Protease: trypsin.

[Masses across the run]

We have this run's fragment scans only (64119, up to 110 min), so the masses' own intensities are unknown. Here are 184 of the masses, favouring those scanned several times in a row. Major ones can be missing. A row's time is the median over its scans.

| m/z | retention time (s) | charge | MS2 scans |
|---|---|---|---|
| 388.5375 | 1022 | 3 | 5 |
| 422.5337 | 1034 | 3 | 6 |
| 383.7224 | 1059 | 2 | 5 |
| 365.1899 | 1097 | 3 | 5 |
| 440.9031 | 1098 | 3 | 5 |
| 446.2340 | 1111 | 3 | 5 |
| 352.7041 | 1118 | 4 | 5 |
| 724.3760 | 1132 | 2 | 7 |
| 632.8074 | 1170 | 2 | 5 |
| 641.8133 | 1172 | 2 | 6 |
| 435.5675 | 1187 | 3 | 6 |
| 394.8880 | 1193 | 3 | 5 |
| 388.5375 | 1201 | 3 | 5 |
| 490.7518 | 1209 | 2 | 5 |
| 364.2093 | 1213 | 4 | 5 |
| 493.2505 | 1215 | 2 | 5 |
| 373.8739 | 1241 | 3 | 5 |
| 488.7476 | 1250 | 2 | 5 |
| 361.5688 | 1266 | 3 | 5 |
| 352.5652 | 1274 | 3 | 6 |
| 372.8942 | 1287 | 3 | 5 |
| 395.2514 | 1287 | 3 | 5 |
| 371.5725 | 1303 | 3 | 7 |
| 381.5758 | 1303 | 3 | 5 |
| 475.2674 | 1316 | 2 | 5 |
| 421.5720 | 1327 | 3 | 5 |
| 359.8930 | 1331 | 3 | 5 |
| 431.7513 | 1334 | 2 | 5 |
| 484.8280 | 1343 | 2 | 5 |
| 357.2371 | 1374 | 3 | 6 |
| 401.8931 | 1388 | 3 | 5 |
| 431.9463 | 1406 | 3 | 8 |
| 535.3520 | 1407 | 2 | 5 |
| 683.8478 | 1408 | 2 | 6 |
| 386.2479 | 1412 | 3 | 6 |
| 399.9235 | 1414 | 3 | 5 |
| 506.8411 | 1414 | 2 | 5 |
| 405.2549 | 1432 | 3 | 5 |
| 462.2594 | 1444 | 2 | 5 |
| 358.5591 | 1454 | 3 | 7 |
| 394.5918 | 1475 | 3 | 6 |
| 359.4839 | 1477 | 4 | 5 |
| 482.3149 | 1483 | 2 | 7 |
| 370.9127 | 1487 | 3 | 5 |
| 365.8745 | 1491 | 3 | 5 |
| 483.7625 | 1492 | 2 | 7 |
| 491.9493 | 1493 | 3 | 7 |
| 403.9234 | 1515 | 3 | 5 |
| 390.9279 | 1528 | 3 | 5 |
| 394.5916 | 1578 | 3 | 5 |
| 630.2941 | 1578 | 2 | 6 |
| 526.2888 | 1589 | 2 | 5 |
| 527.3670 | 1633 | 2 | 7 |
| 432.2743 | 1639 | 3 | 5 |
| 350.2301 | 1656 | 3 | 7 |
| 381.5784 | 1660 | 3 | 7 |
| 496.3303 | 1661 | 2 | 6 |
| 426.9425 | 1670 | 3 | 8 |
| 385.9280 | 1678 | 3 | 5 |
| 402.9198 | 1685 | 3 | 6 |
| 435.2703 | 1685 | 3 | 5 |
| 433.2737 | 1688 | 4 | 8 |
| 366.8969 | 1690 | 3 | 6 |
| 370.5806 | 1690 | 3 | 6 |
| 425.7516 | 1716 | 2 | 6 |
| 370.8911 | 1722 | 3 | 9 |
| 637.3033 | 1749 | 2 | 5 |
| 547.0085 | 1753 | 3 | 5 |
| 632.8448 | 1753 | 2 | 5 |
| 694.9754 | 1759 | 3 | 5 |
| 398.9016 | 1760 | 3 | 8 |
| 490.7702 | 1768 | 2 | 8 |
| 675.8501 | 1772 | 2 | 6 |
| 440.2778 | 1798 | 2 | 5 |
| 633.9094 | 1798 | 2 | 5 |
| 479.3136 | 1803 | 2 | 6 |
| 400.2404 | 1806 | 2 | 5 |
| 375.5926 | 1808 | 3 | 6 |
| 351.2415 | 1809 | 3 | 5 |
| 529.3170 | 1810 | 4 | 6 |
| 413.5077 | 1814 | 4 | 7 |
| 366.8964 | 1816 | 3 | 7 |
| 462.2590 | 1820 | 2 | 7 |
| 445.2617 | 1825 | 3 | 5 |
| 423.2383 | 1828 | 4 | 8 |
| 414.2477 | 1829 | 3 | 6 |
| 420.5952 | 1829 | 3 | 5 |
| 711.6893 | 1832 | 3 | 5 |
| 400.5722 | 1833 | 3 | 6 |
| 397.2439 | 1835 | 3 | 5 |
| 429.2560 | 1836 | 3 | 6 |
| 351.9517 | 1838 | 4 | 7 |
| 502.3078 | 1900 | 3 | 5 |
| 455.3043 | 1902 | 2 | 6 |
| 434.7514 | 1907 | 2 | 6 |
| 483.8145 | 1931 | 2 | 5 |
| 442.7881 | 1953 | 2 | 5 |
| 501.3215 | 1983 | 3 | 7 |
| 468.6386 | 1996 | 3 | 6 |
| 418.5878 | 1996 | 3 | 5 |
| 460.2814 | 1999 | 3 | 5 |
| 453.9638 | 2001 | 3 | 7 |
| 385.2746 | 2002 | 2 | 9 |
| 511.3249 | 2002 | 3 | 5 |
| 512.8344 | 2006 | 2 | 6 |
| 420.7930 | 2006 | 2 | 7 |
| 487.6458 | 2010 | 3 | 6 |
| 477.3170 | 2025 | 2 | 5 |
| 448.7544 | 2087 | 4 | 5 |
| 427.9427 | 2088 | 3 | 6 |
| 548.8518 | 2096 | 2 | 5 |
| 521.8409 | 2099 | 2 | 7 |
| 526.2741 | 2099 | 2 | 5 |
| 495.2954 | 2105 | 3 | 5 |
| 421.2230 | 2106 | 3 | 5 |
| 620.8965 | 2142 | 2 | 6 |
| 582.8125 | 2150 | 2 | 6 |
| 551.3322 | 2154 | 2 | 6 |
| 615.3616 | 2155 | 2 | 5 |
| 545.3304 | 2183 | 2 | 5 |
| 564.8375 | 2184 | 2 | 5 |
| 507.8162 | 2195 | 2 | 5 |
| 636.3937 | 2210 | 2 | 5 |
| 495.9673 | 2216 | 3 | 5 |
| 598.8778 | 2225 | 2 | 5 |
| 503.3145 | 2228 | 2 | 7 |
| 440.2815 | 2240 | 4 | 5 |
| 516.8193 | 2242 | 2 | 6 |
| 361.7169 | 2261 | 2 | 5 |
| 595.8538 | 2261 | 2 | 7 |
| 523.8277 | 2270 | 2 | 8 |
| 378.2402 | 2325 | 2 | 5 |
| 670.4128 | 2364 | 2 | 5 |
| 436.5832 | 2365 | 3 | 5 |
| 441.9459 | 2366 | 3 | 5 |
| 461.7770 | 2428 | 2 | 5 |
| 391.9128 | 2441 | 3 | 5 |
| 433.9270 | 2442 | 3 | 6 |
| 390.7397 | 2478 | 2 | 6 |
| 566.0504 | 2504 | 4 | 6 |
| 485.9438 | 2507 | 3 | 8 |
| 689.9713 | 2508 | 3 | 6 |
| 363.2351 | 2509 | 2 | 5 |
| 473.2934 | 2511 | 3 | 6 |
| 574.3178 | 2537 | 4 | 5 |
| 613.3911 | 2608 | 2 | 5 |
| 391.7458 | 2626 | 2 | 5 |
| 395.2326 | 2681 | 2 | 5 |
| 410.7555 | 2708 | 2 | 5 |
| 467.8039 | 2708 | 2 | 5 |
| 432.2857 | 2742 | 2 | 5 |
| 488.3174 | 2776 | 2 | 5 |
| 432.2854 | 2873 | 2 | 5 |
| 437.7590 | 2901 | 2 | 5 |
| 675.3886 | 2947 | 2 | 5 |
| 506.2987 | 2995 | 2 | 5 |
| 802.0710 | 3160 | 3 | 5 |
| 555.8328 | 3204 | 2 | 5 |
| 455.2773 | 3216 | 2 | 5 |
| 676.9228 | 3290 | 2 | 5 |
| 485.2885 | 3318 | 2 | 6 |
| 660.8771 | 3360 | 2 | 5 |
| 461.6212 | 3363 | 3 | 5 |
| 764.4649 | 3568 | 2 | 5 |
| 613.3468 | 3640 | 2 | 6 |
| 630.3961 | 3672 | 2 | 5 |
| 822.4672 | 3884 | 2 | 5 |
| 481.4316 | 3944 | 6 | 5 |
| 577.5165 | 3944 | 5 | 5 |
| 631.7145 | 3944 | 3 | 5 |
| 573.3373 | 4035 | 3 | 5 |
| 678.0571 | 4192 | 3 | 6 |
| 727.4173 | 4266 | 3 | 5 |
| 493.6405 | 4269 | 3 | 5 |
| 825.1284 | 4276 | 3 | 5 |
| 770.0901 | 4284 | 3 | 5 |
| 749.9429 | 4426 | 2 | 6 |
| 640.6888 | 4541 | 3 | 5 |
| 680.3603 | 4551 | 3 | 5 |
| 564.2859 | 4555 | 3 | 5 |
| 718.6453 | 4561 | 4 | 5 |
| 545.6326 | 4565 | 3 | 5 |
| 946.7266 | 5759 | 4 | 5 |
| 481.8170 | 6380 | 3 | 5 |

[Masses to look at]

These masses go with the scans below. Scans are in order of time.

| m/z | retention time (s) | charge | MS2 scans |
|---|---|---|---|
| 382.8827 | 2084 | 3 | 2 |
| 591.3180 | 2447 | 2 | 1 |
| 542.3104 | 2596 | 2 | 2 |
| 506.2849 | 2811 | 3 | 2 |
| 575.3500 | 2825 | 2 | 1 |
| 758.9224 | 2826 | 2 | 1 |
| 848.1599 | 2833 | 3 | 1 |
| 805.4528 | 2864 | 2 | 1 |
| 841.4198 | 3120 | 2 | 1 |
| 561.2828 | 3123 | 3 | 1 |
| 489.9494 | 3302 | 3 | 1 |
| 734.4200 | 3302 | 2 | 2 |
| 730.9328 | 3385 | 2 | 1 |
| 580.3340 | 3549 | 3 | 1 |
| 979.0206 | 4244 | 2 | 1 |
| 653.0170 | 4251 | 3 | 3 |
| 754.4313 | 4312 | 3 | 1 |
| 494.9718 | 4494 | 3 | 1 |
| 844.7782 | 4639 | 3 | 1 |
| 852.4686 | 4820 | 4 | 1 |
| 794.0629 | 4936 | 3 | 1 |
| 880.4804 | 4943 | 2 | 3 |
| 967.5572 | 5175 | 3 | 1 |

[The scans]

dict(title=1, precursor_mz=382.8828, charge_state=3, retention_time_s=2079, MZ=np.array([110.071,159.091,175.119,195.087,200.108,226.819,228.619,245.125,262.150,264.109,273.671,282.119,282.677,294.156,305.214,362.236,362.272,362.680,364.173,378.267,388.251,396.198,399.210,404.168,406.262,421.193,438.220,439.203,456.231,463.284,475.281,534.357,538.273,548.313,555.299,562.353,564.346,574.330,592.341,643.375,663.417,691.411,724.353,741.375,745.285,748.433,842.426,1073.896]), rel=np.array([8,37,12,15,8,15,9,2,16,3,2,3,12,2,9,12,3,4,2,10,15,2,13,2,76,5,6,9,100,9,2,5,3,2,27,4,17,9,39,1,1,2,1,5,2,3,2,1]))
Best match: (tmtpro)-TWVGHSR
Confidence in the match: near certain, 99%
Marked peaks:
| m/z | ion |
|---|---|
| 110.071 | imm. H |
| 159.091 | imm. W |
| 175.119 | y1 |
| 195.087 | internal GH |
| 200.108 | y3(2+) |
| 228.619 | y4(2+) |
| 245.125 | y2-NH3 |
| 262.150 | y2 |
| 264.109 | internal GHS-H2O |
| 282.119 | internal GHS |
| 294.156 | internal VGH |
| 305.214 | tag ion |
| 362.680 | y6-NH3(2+) |
| 378.267 | a1 |
| 399.210 | y3 |
| 406.262 | b1 |
| 438.220 | y4-H2O |
| 439.203 | y4-NH3 |
| 456.231 | y4 |
| 538.273 | y5-NH3 |
| 555.299 | y5 |
| 564.346 | a2 |
| 574.330 | b2-H2O |
| 592.341 | b2 |
| 663.417 | a3 |
| 691.411 | b3 |
| 724.353 | y6-NH3 |
| 741.375 | y6 |
| 748.433 | b4 |

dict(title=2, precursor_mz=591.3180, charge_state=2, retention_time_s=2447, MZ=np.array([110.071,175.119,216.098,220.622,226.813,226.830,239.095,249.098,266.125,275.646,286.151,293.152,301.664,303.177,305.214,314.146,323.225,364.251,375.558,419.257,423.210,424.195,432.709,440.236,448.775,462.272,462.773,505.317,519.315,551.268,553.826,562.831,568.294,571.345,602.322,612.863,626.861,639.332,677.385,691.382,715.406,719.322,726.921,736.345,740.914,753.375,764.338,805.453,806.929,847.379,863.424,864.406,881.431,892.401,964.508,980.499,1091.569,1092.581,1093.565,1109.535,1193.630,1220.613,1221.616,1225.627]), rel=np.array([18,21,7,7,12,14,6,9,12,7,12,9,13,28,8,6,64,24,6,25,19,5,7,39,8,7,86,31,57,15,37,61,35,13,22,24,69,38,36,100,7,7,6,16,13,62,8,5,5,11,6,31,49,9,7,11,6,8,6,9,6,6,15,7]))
Best match: none found

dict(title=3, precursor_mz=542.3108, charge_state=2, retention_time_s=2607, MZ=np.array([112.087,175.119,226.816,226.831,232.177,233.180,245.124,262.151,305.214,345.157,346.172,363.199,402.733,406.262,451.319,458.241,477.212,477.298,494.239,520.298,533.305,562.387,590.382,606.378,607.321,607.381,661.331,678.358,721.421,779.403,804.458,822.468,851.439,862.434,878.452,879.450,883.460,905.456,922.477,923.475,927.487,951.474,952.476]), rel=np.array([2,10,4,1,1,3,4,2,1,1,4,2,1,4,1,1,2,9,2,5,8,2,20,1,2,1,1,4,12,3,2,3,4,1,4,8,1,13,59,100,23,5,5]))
Best match: (tmtpro)-TALMTSR
Confidence in the match: near certain, 99%
Marked peaks:
| m/z | ion |
|---|---|
| 112.087 | imm. R-NH3 |
| 175.119 | y1 |
| 245.124 | y2-NH3 |
| 262.151 | y2 |
| 305.214 | tag ion |
| 346.172 | y3-NH3 |
| 363.199 | y3 |
| 406.262 | b1 |
| 477.212 | y4-NH3 |
| 477.298 | b2 |
| 494.239 | y4 |
| 533.305 | p-H2O(2+) |
| 562.387 | a3 |
| 590.382 | b3 |
| 607.321 | y5 |
| 661.331 | y6-NH3 |
| 678.358 | y6 |
| 721.421 | b4 |
| 804.458 | b5-H2O |
| 822.468 | b5 |

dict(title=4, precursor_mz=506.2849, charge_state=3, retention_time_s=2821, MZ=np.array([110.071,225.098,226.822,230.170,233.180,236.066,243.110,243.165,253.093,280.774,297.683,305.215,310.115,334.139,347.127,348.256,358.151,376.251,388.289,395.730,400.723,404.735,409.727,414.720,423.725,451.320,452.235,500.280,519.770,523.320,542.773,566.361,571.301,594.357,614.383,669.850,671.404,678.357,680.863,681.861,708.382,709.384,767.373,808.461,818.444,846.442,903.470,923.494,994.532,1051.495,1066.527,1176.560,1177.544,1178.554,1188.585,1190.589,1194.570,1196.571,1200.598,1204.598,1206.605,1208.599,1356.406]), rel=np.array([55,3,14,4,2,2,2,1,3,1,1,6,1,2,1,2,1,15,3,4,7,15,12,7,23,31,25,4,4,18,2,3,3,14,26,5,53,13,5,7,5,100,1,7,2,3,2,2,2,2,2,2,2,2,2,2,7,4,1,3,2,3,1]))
Best match: (tmtpro)-AFADHGYK(tmtpro)
Confidence in the match: near certain, 99%
Marked peaks:
| m/z | ion |
|---|---|
| 110.071 | imm. H |
| 225.098 | internal DH-CO |
| 253.093 | internal DH |
| 305.215 | tag ion |
| 310.115 | internal DHG |
| 334.139 | internal FAD |
| 348.256 | a1 |
| 358.151 | internal HGY |
| 376.251 | b1 |
| 404.735 | y4(2+) |
| 414.720 | b5-H2O(2+) |
| 423.725 | b5(2+) |
| 451.320 | y1 |
| 452.235 | b6(2+) |
| 500.280 | p-H2O(3+) |
| 523.320 | b2 |
| 566.361 | a3 |
| 571.301 | y7(2+) |
| 594.357 | b3 |
| 614.383 | y2 |
| 671.404 | y3 |
| 709.384 | b4 |
| 808.461 | y4 |
| 818.444 | a5 |
| 846.442 | b5 |
| 903.470 | b6 |
| 923.494 | y5 |
| 994.532 | y6 |
| 1066.527 | b7 |

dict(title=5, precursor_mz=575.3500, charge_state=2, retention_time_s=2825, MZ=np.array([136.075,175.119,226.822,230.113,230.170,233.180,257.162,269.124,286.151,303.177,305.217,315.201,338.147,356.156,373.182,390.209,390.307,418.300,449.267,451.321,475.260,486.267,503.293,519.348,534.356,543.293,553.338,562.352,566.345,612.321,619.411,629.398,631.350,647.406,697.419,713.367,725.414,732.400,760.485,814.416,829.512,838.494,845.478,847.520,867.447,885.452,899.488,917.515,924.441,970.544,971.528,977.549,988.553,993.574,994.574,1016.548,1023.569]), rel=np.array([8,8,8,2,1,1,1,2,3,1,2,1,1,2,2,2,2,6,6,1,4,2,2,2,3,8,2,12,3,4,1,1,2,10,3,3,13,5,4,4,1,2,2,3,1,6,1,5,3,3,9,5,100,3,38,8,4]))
Best match: (tmtpro)-ITQLSQR
Confidence in the match: near certain, 99%
Marked peaks:
| m/z | ion |
|---|---|
| 175.119 | y1 |
| 286.151 | y2-NH3 |
| 303.177 | y2 |
| 305.217 | tag ion |
| 373.182 | y3-NH3 |
| 390.209 | y3 |
| 390.307 | a1 |
| 418.300 | b1 |
| 486.267 | y4-NH3 |
| 503.293 | y4 |
| 519.348 | b2 |
| 566.345 | p-H2O(2+) |
| 619.411 | a3 |
| 629.398 | b3-H2O |
| 631.350 | y5 |
| 647.406 | b3 |
| 732.400 | y6 |
| 760.485 | b4 |
| 829.512 | b5-H2O |
| 847.520 | b5 |
Probable co-eluting peptide: (tmtpro)-GSLYIATTHTQAR, charge 3, m/z 574.99; its peaks: b2 449.267, y4 475.260, b3 562.352, y5 612.321, y6 713.367, b4 725.414, y7 814.416, b5 838.494, y8 885.452

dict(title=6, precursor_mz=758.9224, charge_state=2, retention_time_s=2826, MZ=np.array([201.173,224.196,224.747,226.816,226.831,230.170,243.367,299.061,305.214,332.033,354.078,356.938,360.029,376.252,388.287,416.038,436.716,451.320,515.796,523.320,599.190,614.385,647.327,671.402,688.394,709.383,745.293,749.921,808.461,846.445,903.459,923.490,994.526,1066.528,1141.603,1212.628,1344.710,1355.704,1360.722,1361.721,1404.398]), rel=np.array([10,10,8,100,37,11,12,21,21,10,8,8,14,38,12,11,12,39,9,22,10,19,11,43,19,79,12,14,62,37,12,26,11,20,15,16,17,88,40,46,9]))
The same neutral mass as scan 4, at another charge and at about the same time. The peaks in common include scan 4's b6, b7, y1, y2, y3, y4, y5 and y6.
Best match: (tmtpro)-AFADHGYK(tmtpro)
Confidence in the match: near certain, 99%
Marked peaks:
| m/z | ion |
|---|---|
| 305.214 | tag ion |
| 376.252 | b1 |
| 451.320 | y1 |
| 523.320 | b2 |
| 614.385 | y2 |
| 671.402 | y3 |
| 709.383 | b4 |
| 749.921 | p-H2O(2+) |
| 808.461 | y4 |
| 846.445 | b5 |
| 903.459 | b6 |
| 923.490 | y5 |
| 994.526 | y6 |
| 1066.528 | b7 |
| 1141.603 | y7 |

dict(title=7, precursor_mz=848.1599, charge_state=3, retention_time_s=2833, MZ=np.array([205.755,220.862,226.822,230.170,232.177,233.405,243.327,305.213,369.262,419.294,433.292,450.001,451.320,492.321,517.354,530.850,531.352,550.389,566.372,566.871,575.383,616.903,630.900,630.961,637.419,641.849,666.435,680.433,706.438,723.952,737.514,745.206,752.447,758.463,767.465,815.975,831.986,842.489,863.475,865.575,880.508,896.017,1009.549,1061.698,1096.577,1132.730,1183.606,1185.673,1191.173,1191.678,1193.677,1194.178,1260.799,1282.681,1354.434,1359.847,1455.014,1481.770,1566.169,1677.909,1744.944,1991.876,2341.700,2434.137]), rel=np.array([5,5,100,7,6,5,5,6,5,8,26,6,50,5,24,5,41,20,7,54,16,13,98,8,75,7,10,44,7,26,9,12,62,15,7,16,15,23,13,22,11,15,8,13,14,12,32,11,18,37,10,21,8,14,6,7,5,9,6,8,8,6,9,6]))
Best match: (tmtpro)-K(tmtpro)QPVAQVSSEQN(deam)SVK(tmtpro)
Confidence in the match: near certain, 99%
Marked peaks:
| m/z | ion |
|---|---|
| 305.213 | tag ion |
| 369.262 | b1(2+) |
| 433.292 | b2(2+) |
| 451.320 | y1 |
| 531.352 | b4(2+) |
| 550.389 | y2 |
| 566.871 | b5(2+) |
| 630.900 | b6(2+) |
| 637.419 | y3 |
| 641.849 | y9(2+) |
| 680.433 | b7(2+) |
| 723.952 | b8(2+) |
| 737.514 | b1 |
| 752.447 | y4 |
| 758.463 | b9-H2O(2+) |
| 767.465 | b9(2+) |
| 831.986 | b10(2+) |
| 842.489 | p-NH3(3+) |
| 863.475 | y5-NH3 |
| 865.575 | b2 |
| 880.508 | y5 |
| 896.017 | b11(2+) |
| 1009.549 | y6 |
| 1061.698 | b4 |
| 1096.577 | y7 |
| 1132.730 | b5 |
| 1183.606 | y8 |
| 1260.799 | b6 |
| 1282.681 | y9 |
| 1481.770 | y11 |
| 1677.909 | y13 |

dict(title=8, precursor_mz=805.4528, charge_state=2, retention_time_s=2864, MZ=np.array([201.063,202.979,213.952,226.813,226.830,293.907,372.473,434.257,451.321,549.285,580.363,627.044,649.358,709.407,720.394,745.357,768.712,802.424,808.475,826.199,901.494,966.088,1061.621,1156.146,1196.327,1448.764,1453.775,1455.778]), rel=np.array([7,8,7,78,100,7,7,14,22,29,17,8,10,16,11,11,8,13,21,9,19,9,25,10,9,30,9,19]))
Best match: (tmtpro)-EDGPVVEEK(tmtpro)
Confidence in the match: near certain, 99%
Marked peaks:
| m/z | ion |
|---|---|
| 434.257 | b1 |
| 451.321 | y1 |
| 549.285 | b2 |
| 580.363 | y2 |
| 709.407 | y3 |
| 802.424 | b5 |
| 808.475 | y4 |
| 901.494 | b6 |
| 1061.621 | y7 |

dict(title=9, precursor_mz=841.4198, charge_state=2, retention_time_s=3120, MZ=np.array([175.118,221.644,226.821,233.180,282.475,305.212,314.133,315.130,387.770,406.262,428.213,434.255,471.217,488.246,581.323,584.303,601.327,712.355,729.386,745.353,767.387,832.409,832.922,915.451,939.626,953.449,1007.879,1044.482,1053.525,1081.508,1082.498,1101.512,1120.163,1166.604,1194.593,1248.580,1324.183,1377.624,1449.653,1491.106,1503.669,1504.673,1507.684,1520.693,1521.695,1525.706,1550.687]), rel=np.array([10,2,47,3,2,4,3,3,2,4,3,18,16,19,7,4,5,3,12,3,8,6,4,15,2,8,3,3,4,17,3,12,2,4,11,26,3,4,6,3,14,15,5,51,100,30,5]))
Best match: (tmtpro)-EFGEGEQLPSER
Confidence in the match: near certain, 99%
Marked peaks:
| m/z | ion |
|---|---|
| 175.118 | y1 |
| 305.212 | tag ion |
| 314.133 | internal PSE |
| 315.130 | internal GEQ |
| 406.262 | a1 |
| 428.213 | internal GEQL |
| 434.255 | b1 |
| 471.217 | y4-NH3 |
| 488.246 | y4 |
| 581.323 | b2 |
| 584.303 | y5-NH3 |
| 601.327 | y5 |
| 712.355 | y6-NH3 |
| 729.386 | y6 |
| 767.387 | b4 |
| 832.409 | p-H2O(2+) |
| 915.451 | y8 |
| 953.449 | b6 |
| 1044.482 | y9 |
| 1081.508 | b7 |
| 1101.512 | y10 |
| 1166.604 | a8 |
| 1194.593 | b8 |
| 1248.580 | y11 |

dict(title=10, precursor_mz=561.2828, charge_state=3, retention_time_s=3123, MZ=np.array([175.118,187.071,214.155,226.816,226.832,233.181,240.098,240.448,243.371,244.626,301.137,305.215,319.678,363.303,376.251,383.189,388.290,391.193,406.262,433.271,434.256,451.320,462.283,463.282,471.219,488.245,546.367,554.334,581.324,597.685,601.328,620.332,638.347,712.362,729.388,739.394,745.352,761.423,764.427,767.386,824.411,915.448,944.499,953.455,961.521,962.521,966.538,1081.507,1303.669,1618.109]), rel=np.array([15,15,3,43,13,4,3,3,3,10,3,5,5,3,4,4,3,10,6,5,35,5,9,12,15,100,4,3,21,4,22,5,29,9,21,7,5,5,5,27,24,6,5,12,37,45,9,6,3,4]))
Same neutral mass as scan 9, at another charge and at about the same time. Recurring here: that scan's b4, b6, b7, y1, y4, y5, y6 and y8.
Best match: (tmtpro)-EFGEGEQLPSER
Confidence in the match: near certain, 99%
Marked peaks:
| m/z | ion |
|---|---|
| 175.118 | y1 |
| 187.071 | internal GE |
| 244.626 | y4(2+) |
| 305.215 | tag ion |
| 391.193 | y3 |
| 406.262 | a1 |
| 434.256 | b1 |
| 471.219 | y4-NH3 |
| 488.245 | y4 |
| 581.324 | b2 |
| 601.328 | y5 |
| 620.332 | b3-H2O |
| 638.347 | b3 |
| 712.362 | y6-NH3 |
| 729.388 | y6 |
| 739.394 | a4 |
| 767.386 | b4 |
| 824.411 | b5 |
| 915.448 | y8 |
| 953.455 | b6 |
| 1081.507 | b7 |

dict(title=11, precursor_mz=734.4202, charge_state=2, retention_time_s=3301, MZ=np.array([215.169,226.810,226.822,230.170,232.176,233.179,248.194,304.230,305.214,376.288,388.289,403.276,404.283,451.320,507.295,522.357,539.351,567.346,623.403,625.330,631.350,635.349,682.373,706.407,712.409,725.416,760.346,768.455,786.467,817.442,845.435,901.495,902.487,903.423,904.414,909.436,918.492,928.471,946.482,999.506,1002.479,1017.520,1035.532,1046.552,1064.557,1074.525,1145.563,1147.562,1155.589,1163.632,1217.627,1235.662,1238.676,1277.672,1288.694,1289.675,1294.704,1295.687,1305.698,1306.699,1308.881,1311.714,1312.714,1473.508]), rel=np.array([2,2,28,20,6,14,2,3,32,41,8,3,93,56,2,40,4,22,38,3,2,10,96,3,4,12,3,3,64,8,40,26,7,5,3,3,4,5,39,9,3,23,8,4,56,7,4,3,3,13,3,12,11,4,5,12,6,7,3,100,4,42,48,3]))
Best match: (tmtpro)-VYDYTAK(tmtpro)
Confidence in the match: near certain, 99%
Marked peaks:
| m/z | ion |
|---|---|
| 305.214 | tag ion |
| 376.288 | a1 |
| 404.283 | b1 |
| 451.320 | y1 |
| 522.357 | y2 |
| 539.351 | a2 |
| 567.346 | b2 |
| 623.403 | y3 |
| 682.373 | b3 |
| 725.416 | p-H2O(2+) |
| 768.455 | y4-H2O |
| 786.467 | y4 |
| 817.442 | a4 |
| 845.435 | b4 |
| 901.495 | y5 |
| 918.492 | a5 |
| 928.471 | b5-H2O |
| 946.482 | b5 |
| 999.506 | b6-H2O |
| 1017.520 | b6 |
| 1046.552 | y6-H2O |
| 1064.557 | y6 |

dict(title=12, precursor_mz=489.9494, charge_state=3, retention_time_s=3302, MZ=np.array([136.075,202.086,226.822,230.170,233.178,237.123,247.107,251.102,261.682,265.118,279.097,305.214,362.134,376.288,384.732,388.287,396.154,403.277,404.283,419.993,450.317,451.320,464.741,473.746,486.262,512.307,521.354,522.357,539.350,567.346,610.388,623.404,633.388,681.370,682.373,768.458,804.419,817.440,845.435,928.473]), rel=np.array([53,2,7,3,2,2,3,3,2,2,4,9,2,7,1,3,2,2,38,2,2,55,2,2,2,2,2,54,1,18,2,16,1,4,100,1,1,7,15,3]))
Same neutral mass as scan 11, at another charge and at about the same time. The peaks in common include scan 11's b1, b2, b3, b4, y1, y2 and y3.
Best match: (tmtpro)-VYDYTAK(tmtpro)
Confidence in the match: near certain, 99%
Marked peaks:
| m/z | ion |
|---|---|
| 136.075 | imm. Y |
| 237.123 | internal YT-CO |
| 247.107 | internal YT-H2O |
| 251.102 | internal YD-CO |
| 261.682 | y2(2+) |
| 265.118 | internal YT |
| 279.097 | internal YD |
| 305.214 | tag ion |
| 376.288 | a1 |
| 384.732 | y4-H2O(2+) |
| 404.283 | b1 |
| 451.320 | y1 |
| 522.357 | y2 |
| 539.350 | a2 |
| 567.346 | b2 |
| 623.404 | y3 |
| 682.373 | b3 |
| 768.458 | y4-H2O |
| 817.440 | a4 |
| 845.435 | b4 |
| 928.473 | b5-H2O |

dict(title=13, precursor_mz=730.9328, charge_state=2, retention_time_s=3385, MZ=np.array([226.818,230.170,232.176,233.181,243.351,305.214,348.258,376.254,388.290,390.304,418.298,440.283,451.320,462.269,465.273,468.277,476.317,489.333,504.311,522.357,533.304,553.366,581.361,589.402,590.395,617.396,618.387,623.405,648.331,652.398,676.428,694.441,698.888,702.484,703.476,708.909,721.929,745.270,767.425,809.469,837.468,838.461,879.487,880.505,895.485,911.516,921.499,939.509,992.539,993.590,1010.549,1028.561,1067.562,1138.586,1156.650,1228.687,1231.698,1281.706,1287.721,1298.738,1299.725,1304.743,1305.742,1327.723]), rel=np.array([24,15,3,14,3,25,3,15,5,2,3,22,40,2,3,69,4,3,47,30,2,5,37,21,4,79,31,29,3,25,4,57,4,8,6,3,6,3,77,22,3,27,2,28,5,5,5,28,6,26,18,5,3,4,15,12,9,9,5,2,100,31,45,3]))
Best match: (tmtpro)-YLADATAK(tmtpro)
Confidence in the match: near certain, 99%
Marked peaks:
| m/z | ion |
|---|---|
| 305.214 | tag ion |
| 440.283 | a1 |
| 451.320 | y1 |
| 468.277 | b1 |
| 522.357 | y2 |
| 553.366 | a2 |
| 581.361 | b2 |
| 623.405 | y3 |
| 652.398 | b3 |
| 676.428 | y4-H2O |
| 694.441 | y4 |
| 721.929 | p-H2O(2+) |
| 767.425 | b4 |
| 809.469 | y5 |
| 838.461 | b5 |
| 880.505 | y6 |
| 911.516 | a6 |
| 921.499 | b6-H2O |
| 939.509 | b6 |
| 992.539 | b7-H2O |
| 993.590 | y7 |
| 1010.549 | b7 |

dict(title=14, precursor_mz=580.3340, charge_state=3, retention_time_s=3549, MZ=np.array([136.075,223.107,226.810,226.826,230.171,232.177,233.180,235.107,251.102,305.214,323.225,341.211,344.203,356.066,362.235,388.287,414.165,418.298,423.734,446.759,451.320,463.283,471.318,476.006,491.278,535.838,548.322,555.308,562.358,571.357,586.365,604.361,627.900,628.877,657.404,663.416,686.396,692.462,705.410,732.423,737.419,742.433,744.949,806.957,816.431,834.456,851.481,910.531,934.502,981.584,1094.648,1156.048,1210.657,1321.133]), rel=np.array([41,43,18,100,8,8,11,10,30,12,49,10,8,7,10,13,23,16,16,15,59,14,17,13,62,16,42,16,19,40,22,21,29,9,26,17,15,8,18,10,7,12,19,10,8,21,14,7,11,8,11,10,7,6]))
Best match: unidentified

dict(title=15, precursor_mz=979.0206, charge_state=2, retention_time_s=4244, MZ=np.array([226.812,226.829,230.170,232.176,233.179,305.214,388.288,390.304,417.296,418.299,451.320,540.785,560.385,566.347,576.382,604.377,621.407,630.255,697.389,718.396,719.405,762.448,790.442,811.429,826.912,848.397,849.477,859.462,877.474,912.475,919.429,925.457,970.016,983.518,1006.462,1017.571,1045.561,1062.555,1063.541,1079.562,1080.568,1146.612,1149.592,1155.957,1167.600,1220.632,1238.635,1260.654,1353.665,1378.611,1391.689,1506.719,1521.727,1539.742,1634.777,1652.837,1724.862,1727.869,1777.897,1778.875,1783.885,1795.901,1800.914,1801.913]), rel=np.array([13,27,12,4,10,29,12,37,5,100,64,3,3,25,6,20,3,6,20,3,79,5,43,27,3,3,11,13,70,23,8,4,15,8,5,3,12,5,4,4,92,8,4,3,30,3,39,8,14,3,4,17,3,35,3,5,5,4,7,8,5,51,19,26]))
Best match: (tmtpro)-IWDASPATNMDK(tmtpro)
Confidence in the match: near certain, 99%
Marked peaks:
| m/z | ion |
|---|---|
| 305.214 | tag ion |
| 390.304 | a1 |
| 418.299 | b1 |
| 451.320 | y1 |
| 540.785 | y7(2+) |
| 566.347 | y2 |
| 576.382 | a2 |
| 604.377 | b2 |
| 630.255 | internal PATNMD |
| 697.389 | y3 |
| 719.405 | b3 |
| 762.448 | a4 |
| 790.442 | b4 |
| 811.429 | y4 |
| 849.477 | a5 |
| 859.462 | b5-H2O |
| 877.474 | b5 |
| 912.475 | y5 |
| 970.016 | p-H2O(2+) |
| 983.518 | y6 |
| 1017.571 | a7 |
| 1045.561 | b7 |
| 1062.555 | y7-H2O |
| 1063.541 | y7-NH3 |
| 1080.568 | y7 |
| 1146.612 | b8 |
| 1149.592 | y8-H2O |
| 1167.600 | y8 |
| 1220.632 | y9-H2O |
| 1238.635 | y9 |
| 1260.654 | b9 |
| 1353.665 | y10 |
| 1391.689 | b10 |
| 1506.719 | b11 |
| 1521.727 | y11-H2O |
| 1539.742 | y11 |

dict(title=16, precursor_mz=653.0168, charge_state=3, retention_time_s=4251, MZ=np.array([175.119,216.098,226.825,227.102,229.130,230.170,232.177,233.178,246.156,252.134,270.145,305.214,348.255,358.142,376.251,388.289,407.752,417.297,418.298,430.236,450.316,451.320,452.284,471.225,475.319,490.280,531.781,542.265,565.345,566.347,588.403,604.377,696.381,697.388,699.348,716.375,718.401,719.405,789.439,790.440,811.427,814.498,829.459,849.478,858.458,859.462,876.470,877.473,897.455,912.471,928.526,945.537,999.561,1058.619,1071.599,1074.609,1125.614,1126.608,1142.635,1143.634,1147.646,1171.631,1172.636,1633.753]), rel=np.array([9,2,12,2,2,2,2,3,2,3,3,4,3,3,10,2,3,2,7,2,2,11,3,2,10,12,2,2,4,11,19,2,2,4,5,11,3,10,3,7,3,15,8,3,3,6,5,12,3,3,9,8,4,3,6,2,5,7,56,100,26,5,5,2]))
The same neutral mass as scan 15, at another charge and at about the same time. Recurring here: that scan's b3, b4, b5, y1, y2, y3, y4 and y5.
Best match: (tmtpro)-IWDASPATNMDK(tmtpro)
Confidence in the match: near certain, 99%
Marked peaks:
| m/z | ion |
|---|---|
| 305.214 | tag ion |
| 418.298 | b1 |
| 451.320 | y1 |
| 531.781 | y7-H2O(2+) |
| 566.347 | y2 |
| 604.377 | b2 |
| 697.388 | y3 |
| 719.405 | b3 |
| 790.440 | b4 |
| 811.427 | y4 |
| 849.478 | a5 |
| 859.462 | b5-H2O |
| 877.473 | b5 |
| 912.471 | y5 |
Probable co-eluting peptide: (tmtpro)-AVLPEMIAR, charge 2, m/z 652.39; its peaks: y1 175.119, y2 246.156, b2 475.319, y4 490.280, b3 588.403, y6 716.375, b5 814.498, y7 829.459, y8 928.526, b6 945.537, b7 1058.619

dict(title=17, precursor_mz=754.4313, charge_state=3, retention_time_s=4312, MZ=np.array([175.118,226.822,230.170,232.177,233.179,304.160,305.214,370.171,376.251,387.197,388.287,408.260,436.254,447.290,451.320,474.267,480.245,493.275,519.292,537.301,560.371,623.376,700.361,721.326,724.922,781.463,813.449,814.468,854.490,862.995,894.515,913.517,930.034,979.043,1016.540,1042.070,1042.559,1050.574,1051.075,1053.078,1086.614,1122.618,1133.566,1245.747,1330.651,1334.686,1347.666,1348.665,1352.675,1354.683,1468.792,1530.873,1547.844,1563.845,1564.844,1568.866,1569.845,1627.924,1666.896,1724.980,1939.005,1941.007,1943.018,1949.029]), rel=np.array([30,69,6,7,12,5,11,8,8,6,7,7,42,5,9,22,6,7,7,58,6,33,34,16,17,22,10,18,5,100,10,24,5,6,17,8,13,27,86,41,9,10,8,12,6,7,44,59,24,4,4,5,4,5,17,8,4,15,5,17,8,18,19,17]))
Best match: (tmtpro)-MTPPGLDK(tmtpro)LPEAVER
Confidence in the match: near certain, 99%
Marked peaks:
| m/z | ion |
|---|---|
| 175.118 | y1 |
| 304.160 | y2 |
| 305.214 | tag ion |
| 408.260 | a1 |
| 436.254 | b1 |
| 474.267 | y4 |
| 480.245 | internal PPGLD |
| 519.292 | b2-H2O |
| 537.301 | b2 |
| 623.376 | y8(2+) |
| 700.361 | y6 |
| 724.922 | b8(2+) |
| 781.463 | b9(2+) |
| 813.449 | y7 |
| 814.468 | y12(2+) |
| 862.995 | y13(2+) |
| 894.515 | b11(2+) |
| 913.517 | y14(2+) |
| 930.034 | b12(2+) |
| 1016.540 | b7 |
| 1245.747 | y8 |
| 1530.873 | y11 |
| 1627.924 | y12 |
| 1724.980 | y13 |

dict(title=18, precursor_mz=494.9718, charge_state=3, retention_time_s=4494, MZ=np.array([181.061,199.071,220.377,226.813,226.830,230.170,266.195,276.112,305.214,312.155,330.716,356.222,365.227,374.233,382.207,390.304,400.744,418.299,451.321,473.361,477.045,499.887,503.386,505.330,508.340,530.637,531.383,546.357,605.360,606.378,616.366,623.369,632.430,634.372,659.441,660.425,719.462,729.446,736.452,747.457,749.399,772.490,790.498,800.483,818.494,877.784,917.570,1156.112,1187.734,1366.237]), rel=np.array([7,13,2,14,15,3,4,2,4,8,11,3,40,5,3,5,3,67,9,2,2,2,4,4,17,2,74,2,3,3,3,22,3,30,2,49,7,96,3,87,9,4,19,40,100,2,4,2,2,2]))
Best match: (tmtpro)-IISELGDK(tmtpro)
Confidence in the match: toss-up, 60%
Other contenders: (tmtpro)-IIESLGDK(tmtpro) (long shot, 30%)
Marked peaks (first sequence):
| m/z | ion |
|---|---|
| 305.214 | tag ion |
| 390.304 | a1 |
| 418.299 | b1 |
| 451.321 | y1 |
| 503.386 | a2 |
| 531.383 | b2 |
| 605.360 | y3-H2O |
| 623.369 | y3 |
| 719.462 | a4 |
| 729.446 | b4-H2O |
| 736.452 | y4 |
| 747.457 | b4 |
| 917.570 | b6 |

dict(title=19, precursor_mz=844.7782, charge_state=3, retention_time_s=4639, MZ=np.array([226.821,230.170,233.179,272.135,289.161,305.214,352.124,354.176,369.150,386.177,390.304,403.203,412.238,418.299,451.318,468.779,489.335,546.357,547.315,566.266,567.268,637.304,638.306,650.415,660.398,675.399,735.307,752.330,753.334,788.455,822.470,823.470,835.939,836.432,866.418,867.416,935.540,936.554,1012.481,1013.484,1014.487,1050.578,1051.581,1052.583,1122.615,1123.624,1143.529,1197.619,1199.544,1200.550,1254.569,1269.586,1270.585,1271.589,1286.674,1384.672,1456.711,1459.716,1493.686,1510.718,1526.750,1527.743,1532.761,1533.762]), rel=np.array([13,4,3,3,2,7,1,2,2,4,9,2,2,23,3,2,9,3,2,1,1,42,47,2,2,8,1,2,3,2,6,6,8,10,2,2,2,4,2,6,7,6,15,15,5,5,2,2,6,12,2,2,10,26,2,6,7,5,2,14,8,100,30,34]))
Best match: (tmtpro)-NQIQFFDPQQMEAAQK(tmtpro) as its M+1 isotope
Confidence in the match: toss-up, 55%
Marked peaks:
| m/z | ion |
|---|---|
| 305.214 | tag ion |
| 451.318 | y1 |
| 547.315 | b2 |
| 650.415 | y3 |
| 660.398 | b3 |
| 788.455 | b4 |
| 1197.619 | b7 |
| 1533.762 | b10-NH3 |

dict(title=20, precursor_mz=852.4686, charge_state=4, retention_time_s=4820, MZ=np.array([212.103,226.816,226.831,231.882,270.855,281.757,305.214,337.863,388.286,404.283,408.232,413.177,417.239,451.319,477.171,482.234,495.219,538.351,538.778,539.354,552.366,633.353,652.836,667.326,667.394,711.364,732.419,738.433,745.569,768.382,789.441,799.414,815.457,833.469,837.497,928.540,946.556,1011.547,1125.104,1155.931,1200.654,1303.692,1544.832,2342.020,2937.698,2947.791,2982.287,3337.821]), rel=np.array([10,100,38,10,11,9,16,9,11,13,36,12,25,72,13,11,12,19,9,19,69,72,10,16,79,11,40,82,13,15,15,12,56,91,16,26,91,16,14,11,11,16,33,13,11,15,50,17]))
Best match: (tmtpro)-NVDVTIPNSNVLNSHIINYSAVADTK(tmtpro)
Confidence in the match: very likely, 90%
Marked peaks:
| m/z | ion |
|---|---|
| 212.103 | internal PN |
| 305.214 | tag ion |
| 413.177 | internal PNSN |
| 451.319 | y1 |
| 552.366 | y2 |
| 633.353 | b3 |
| 667.394 | y3 |
| 732.419 | b4 |
| 738.433 | y4 |
| 815.457 | b5-H2O |
| 833.469 | b5 |
| 837.497 | y5 |
| 928.540 | b6-H2O |
| 946.556 | b6 |
| 1011.547 | b16(2+) |
| 1125.104 | b18(2+) |

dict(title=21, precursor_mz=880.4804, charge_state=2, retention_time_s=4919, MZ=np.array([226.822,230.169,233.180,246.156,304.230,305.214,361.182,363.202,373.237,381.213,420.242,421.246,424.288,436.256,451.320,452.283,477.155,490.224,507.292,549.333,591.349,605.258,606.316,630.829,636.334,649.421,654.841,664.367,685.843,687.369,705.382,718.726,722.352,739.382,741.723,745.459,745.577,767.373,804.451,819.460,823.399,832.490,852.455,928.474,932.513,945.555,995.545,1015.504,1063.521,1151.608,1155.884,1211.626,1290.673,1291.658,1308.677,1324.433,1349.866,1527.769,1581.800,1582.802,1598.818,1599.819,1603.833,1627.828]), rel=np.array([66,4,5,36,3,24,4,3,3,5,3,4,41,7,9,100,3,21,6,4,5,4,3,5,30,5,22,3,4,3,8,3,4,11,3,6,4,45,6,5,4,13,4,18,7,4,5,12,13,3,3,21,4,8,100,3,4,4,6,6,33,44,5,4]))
Best match: (tmtpro)-FPPVSPLLDEDAR
Confidence in the match: near certain, 99%
Marked peaks:
| m/z | ion |
|---|---|
| 246.156 | y2 |
| 305.214 | tag ion |
| 361.182 | y3 |
| 381.213 | internal PPVS |
| 424.288 | a1 |
| 452.283 | b1 |
| 490.224 | y4 |
| 549.333 | b2 |
| 591.349 | internal PPVSPL |
| 606.316 | y11(2+) |
| 654.841 | y12(2+) |
| 745.459 | b4 |
| 832.490 | b5 |
| 928.474 | y8 |
| 1015.504 | y9 |
| 1211.626 | y11 |
| 1290.673 | y12-H2O |
| 1291.658 | y12-NH3 |
| 1308.677 | y12 |

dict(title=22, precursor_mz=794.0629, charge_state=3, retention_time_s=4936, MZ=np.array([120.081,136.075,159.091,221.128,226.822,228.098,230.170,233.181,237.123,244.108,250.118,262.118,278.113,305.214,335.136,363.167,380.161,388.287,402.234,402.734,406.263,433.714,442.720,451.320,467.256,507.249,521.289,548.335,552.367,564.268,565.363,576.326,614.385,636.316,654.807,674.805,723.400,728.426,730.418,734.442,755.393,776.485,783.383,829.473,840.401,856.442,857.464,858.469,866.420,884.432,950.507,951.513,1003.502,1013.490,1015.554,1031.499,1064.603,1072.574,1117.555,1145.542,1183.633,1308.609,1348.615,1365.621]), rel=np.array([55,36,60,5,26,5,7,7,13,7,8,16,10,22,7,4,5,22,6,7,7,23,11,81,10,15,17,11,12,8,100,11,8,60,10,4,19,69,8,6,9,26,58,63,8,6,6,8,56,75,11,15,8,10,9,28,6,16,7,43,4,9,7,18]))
Best match: (tmtpro)-TDDFTFNYGWTYNK(tmtpro)
Confidence in the match: near certain, 99%
Marked peaks:
| m/z | ion |
|---|---|
| 120.081 | imm. F |
| 136.075 | imm. Y |
| 159.091 | imm. W |
| 244.108 | internal GW |
| 250.118 | internal NY-CO |
| 262.118 | internal FN |
| 278.113 | internal NY |
| 305.214 | tag ion |
| 335.136 | internal NYG |
| 363.167 | internal TFN |
| 406.263 | b1 |
| 451.320 | y1 |
| 521.289 | b2 |
| 548.335 | y2-NH3 |
| 565.363 | y2 |
| 636.316 | b3 |
| 728.426 | y3 |
| 755.393 | a4 |
| 783.383 | b4 |
| 829.473 | y4 |
| 856.442 | a5 |
| 866.420 | b5-H2O |
| 884.432 | b5 |
| 1003.502 | a6 |
| 1013.490 | b6-H2O |
| 1015.554 | y5 |
| 1031.499 | b6 |
| 1072.574 | y6 |
| 1117.555 | a7 |
| 1145.542 | b7 |
| 1308.609 | b8 |
| 1365.621 | b9 |

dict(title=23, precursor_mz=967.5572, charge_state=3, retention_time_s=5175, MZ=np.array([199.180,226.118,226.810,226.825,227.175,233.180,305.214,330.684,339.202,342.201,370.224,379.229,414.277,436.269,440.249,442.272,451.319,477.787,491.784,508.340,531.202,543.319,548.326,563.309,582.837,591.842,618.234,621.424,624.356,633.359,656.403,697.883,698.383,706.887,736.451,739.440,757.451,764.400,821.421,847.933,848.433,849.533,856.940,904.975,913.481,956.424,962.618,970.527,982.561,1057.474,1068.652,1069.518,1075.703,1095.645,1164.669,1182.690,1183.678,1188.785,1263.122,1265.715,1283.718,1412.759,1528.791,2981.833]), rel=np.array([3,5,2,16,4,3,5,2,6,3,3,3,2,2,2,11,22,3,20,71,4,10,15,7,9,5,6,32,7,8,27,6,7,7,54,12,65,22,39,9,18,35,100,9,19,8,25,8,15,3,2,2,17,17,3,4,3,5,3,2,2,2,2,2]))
Best match: (tmtpro)-HTITPQLSTEDNALLLIDLGK(tmtpro)
Confidence in the match: near certain, 99%
Marked peaks:
| m/z | ion |
|---|---|
| 199.180 | internal LL-CO |
| 226.118 | internal PQ |
| 227.175 | internal LL |
| 305.214 | tag ion |
| 339.202 | internal PQL |
| 342.201 | internal LID |
| 370.224 | b4-H2O(2+) |
| 379.229 | b4(2+) |
| 414.277 | a1 |
| 440.249 | internal ITPQ |
| 442.272 | b1 |
| 451.319 | y1 |
| 491.784 | b6(2+) |
| 508.340 | y2 |
| 543.319 | b2 |
| 548.326 | b7(2+) |
| 582.837 | b8-H2O(2+) |
| 591.842 | b8(2+) |
| 621.424 | y3 |
| 633.359 | b9-H2O(2+) |
| 656.403 | b3 |
| 697.883 | b10-H2O(2+) |
| 698.383 | b10-H2O(2+)+i |
| 706.887 | b10(2+) |
| 736.451 | y4 |
| 739.440 | b4-H2O |
| 757.451 | b4 |
| 764.400 | b11(2+) |
| 821.421 | b12(2+) |
| 847.933 | b13-H2O(2+) |
| 848.433 | b13-NH3(2+) |
| 849.533 | y5 |
| 856.940 | b13(2+) |
| 904.975 | b14-NH3(2+) |
| 913.481 | b14(2+) |
| 962.618 | y6 |
| 982.561 | b6 |
| 1075.703 | y7 |
| 1095.645 | b7 |
| 1164.669 | b8-H2O |
| 1188.785 | y8 |
| 1265.715 | b9-H2O |
| 1283.718 | b9 |
| 1412.759 | b10 |

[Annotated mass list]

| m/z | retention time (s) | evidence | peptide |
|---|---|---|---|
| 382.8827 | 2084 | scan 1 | (tmtpro)-TWVGHSR |
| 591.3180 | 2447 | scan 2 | not assigned |
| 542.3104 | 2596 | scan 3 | (tmtpro)-TALMTSR |
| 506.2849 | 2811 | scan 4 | (tmtpro)-AFADHGYK(tmtpro) |
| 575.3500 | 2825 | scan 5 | (tmtpro)-ITQLSQR |
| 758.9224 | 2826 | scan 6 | (tmtpro)-AFADHGYK(tmtpro) |
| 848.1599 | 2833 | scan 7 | (tmtpro)-K(tmtpro)QPVAQVSSEQN(deam)SVK(tmtpro) |
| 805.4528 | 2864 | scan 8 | (tmtpro)-EDGPVVEEK(tmtpro) |
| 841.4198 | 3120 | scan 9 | (tmtpro)-EFGEGEQLPSER |
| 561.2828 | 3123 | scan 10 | (tmtpro)-EFGEGEQLPSER |
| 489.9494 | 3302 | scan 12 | (tmtpro)-VYDYTAK(tmtpro) |
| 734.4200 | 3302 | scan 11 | (tmtpro)-VYDYTAK(tmtpro) |
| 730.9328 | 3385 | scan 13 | (tmtpro)-YLADATAK(tmtpro) |
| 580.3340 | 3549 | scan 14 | not assigned |
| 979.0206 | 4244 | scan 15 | (tmtpro)-IWDASPATNMDK(tmtpro) |
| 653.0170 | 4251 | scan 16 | (tmtpro)-IWDASPATNMDK(tmtpro) |
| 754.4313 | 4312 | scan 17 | (tmtpro)-MTPPGLDK(tmtpro)LPEAVER |
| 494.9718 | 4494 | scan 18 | (tmtpro)-IISELGDK(tmtpro) (uncertain) |
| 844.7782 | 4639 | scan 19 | (tmtpro)-NQIQFFDPQQMEAAQK(tmtpro) as its M+1 isotope (uncertain) |
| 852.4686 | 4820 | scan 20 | (tmtpro)-NVDVTIPNSNVLNSHIINYSAVADTK(tmtpro) |
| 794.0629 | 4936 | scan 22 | (tmtpro)-TDDFTFNYGWTYNK(tmtpro) |
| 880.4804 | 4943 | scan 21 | (tmtpro)-FPPVSPLLDEDAR |
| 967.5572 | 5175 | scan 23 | (tmtpro)-HTITPQLSTEDNALLLIDLGK(tmtpro) |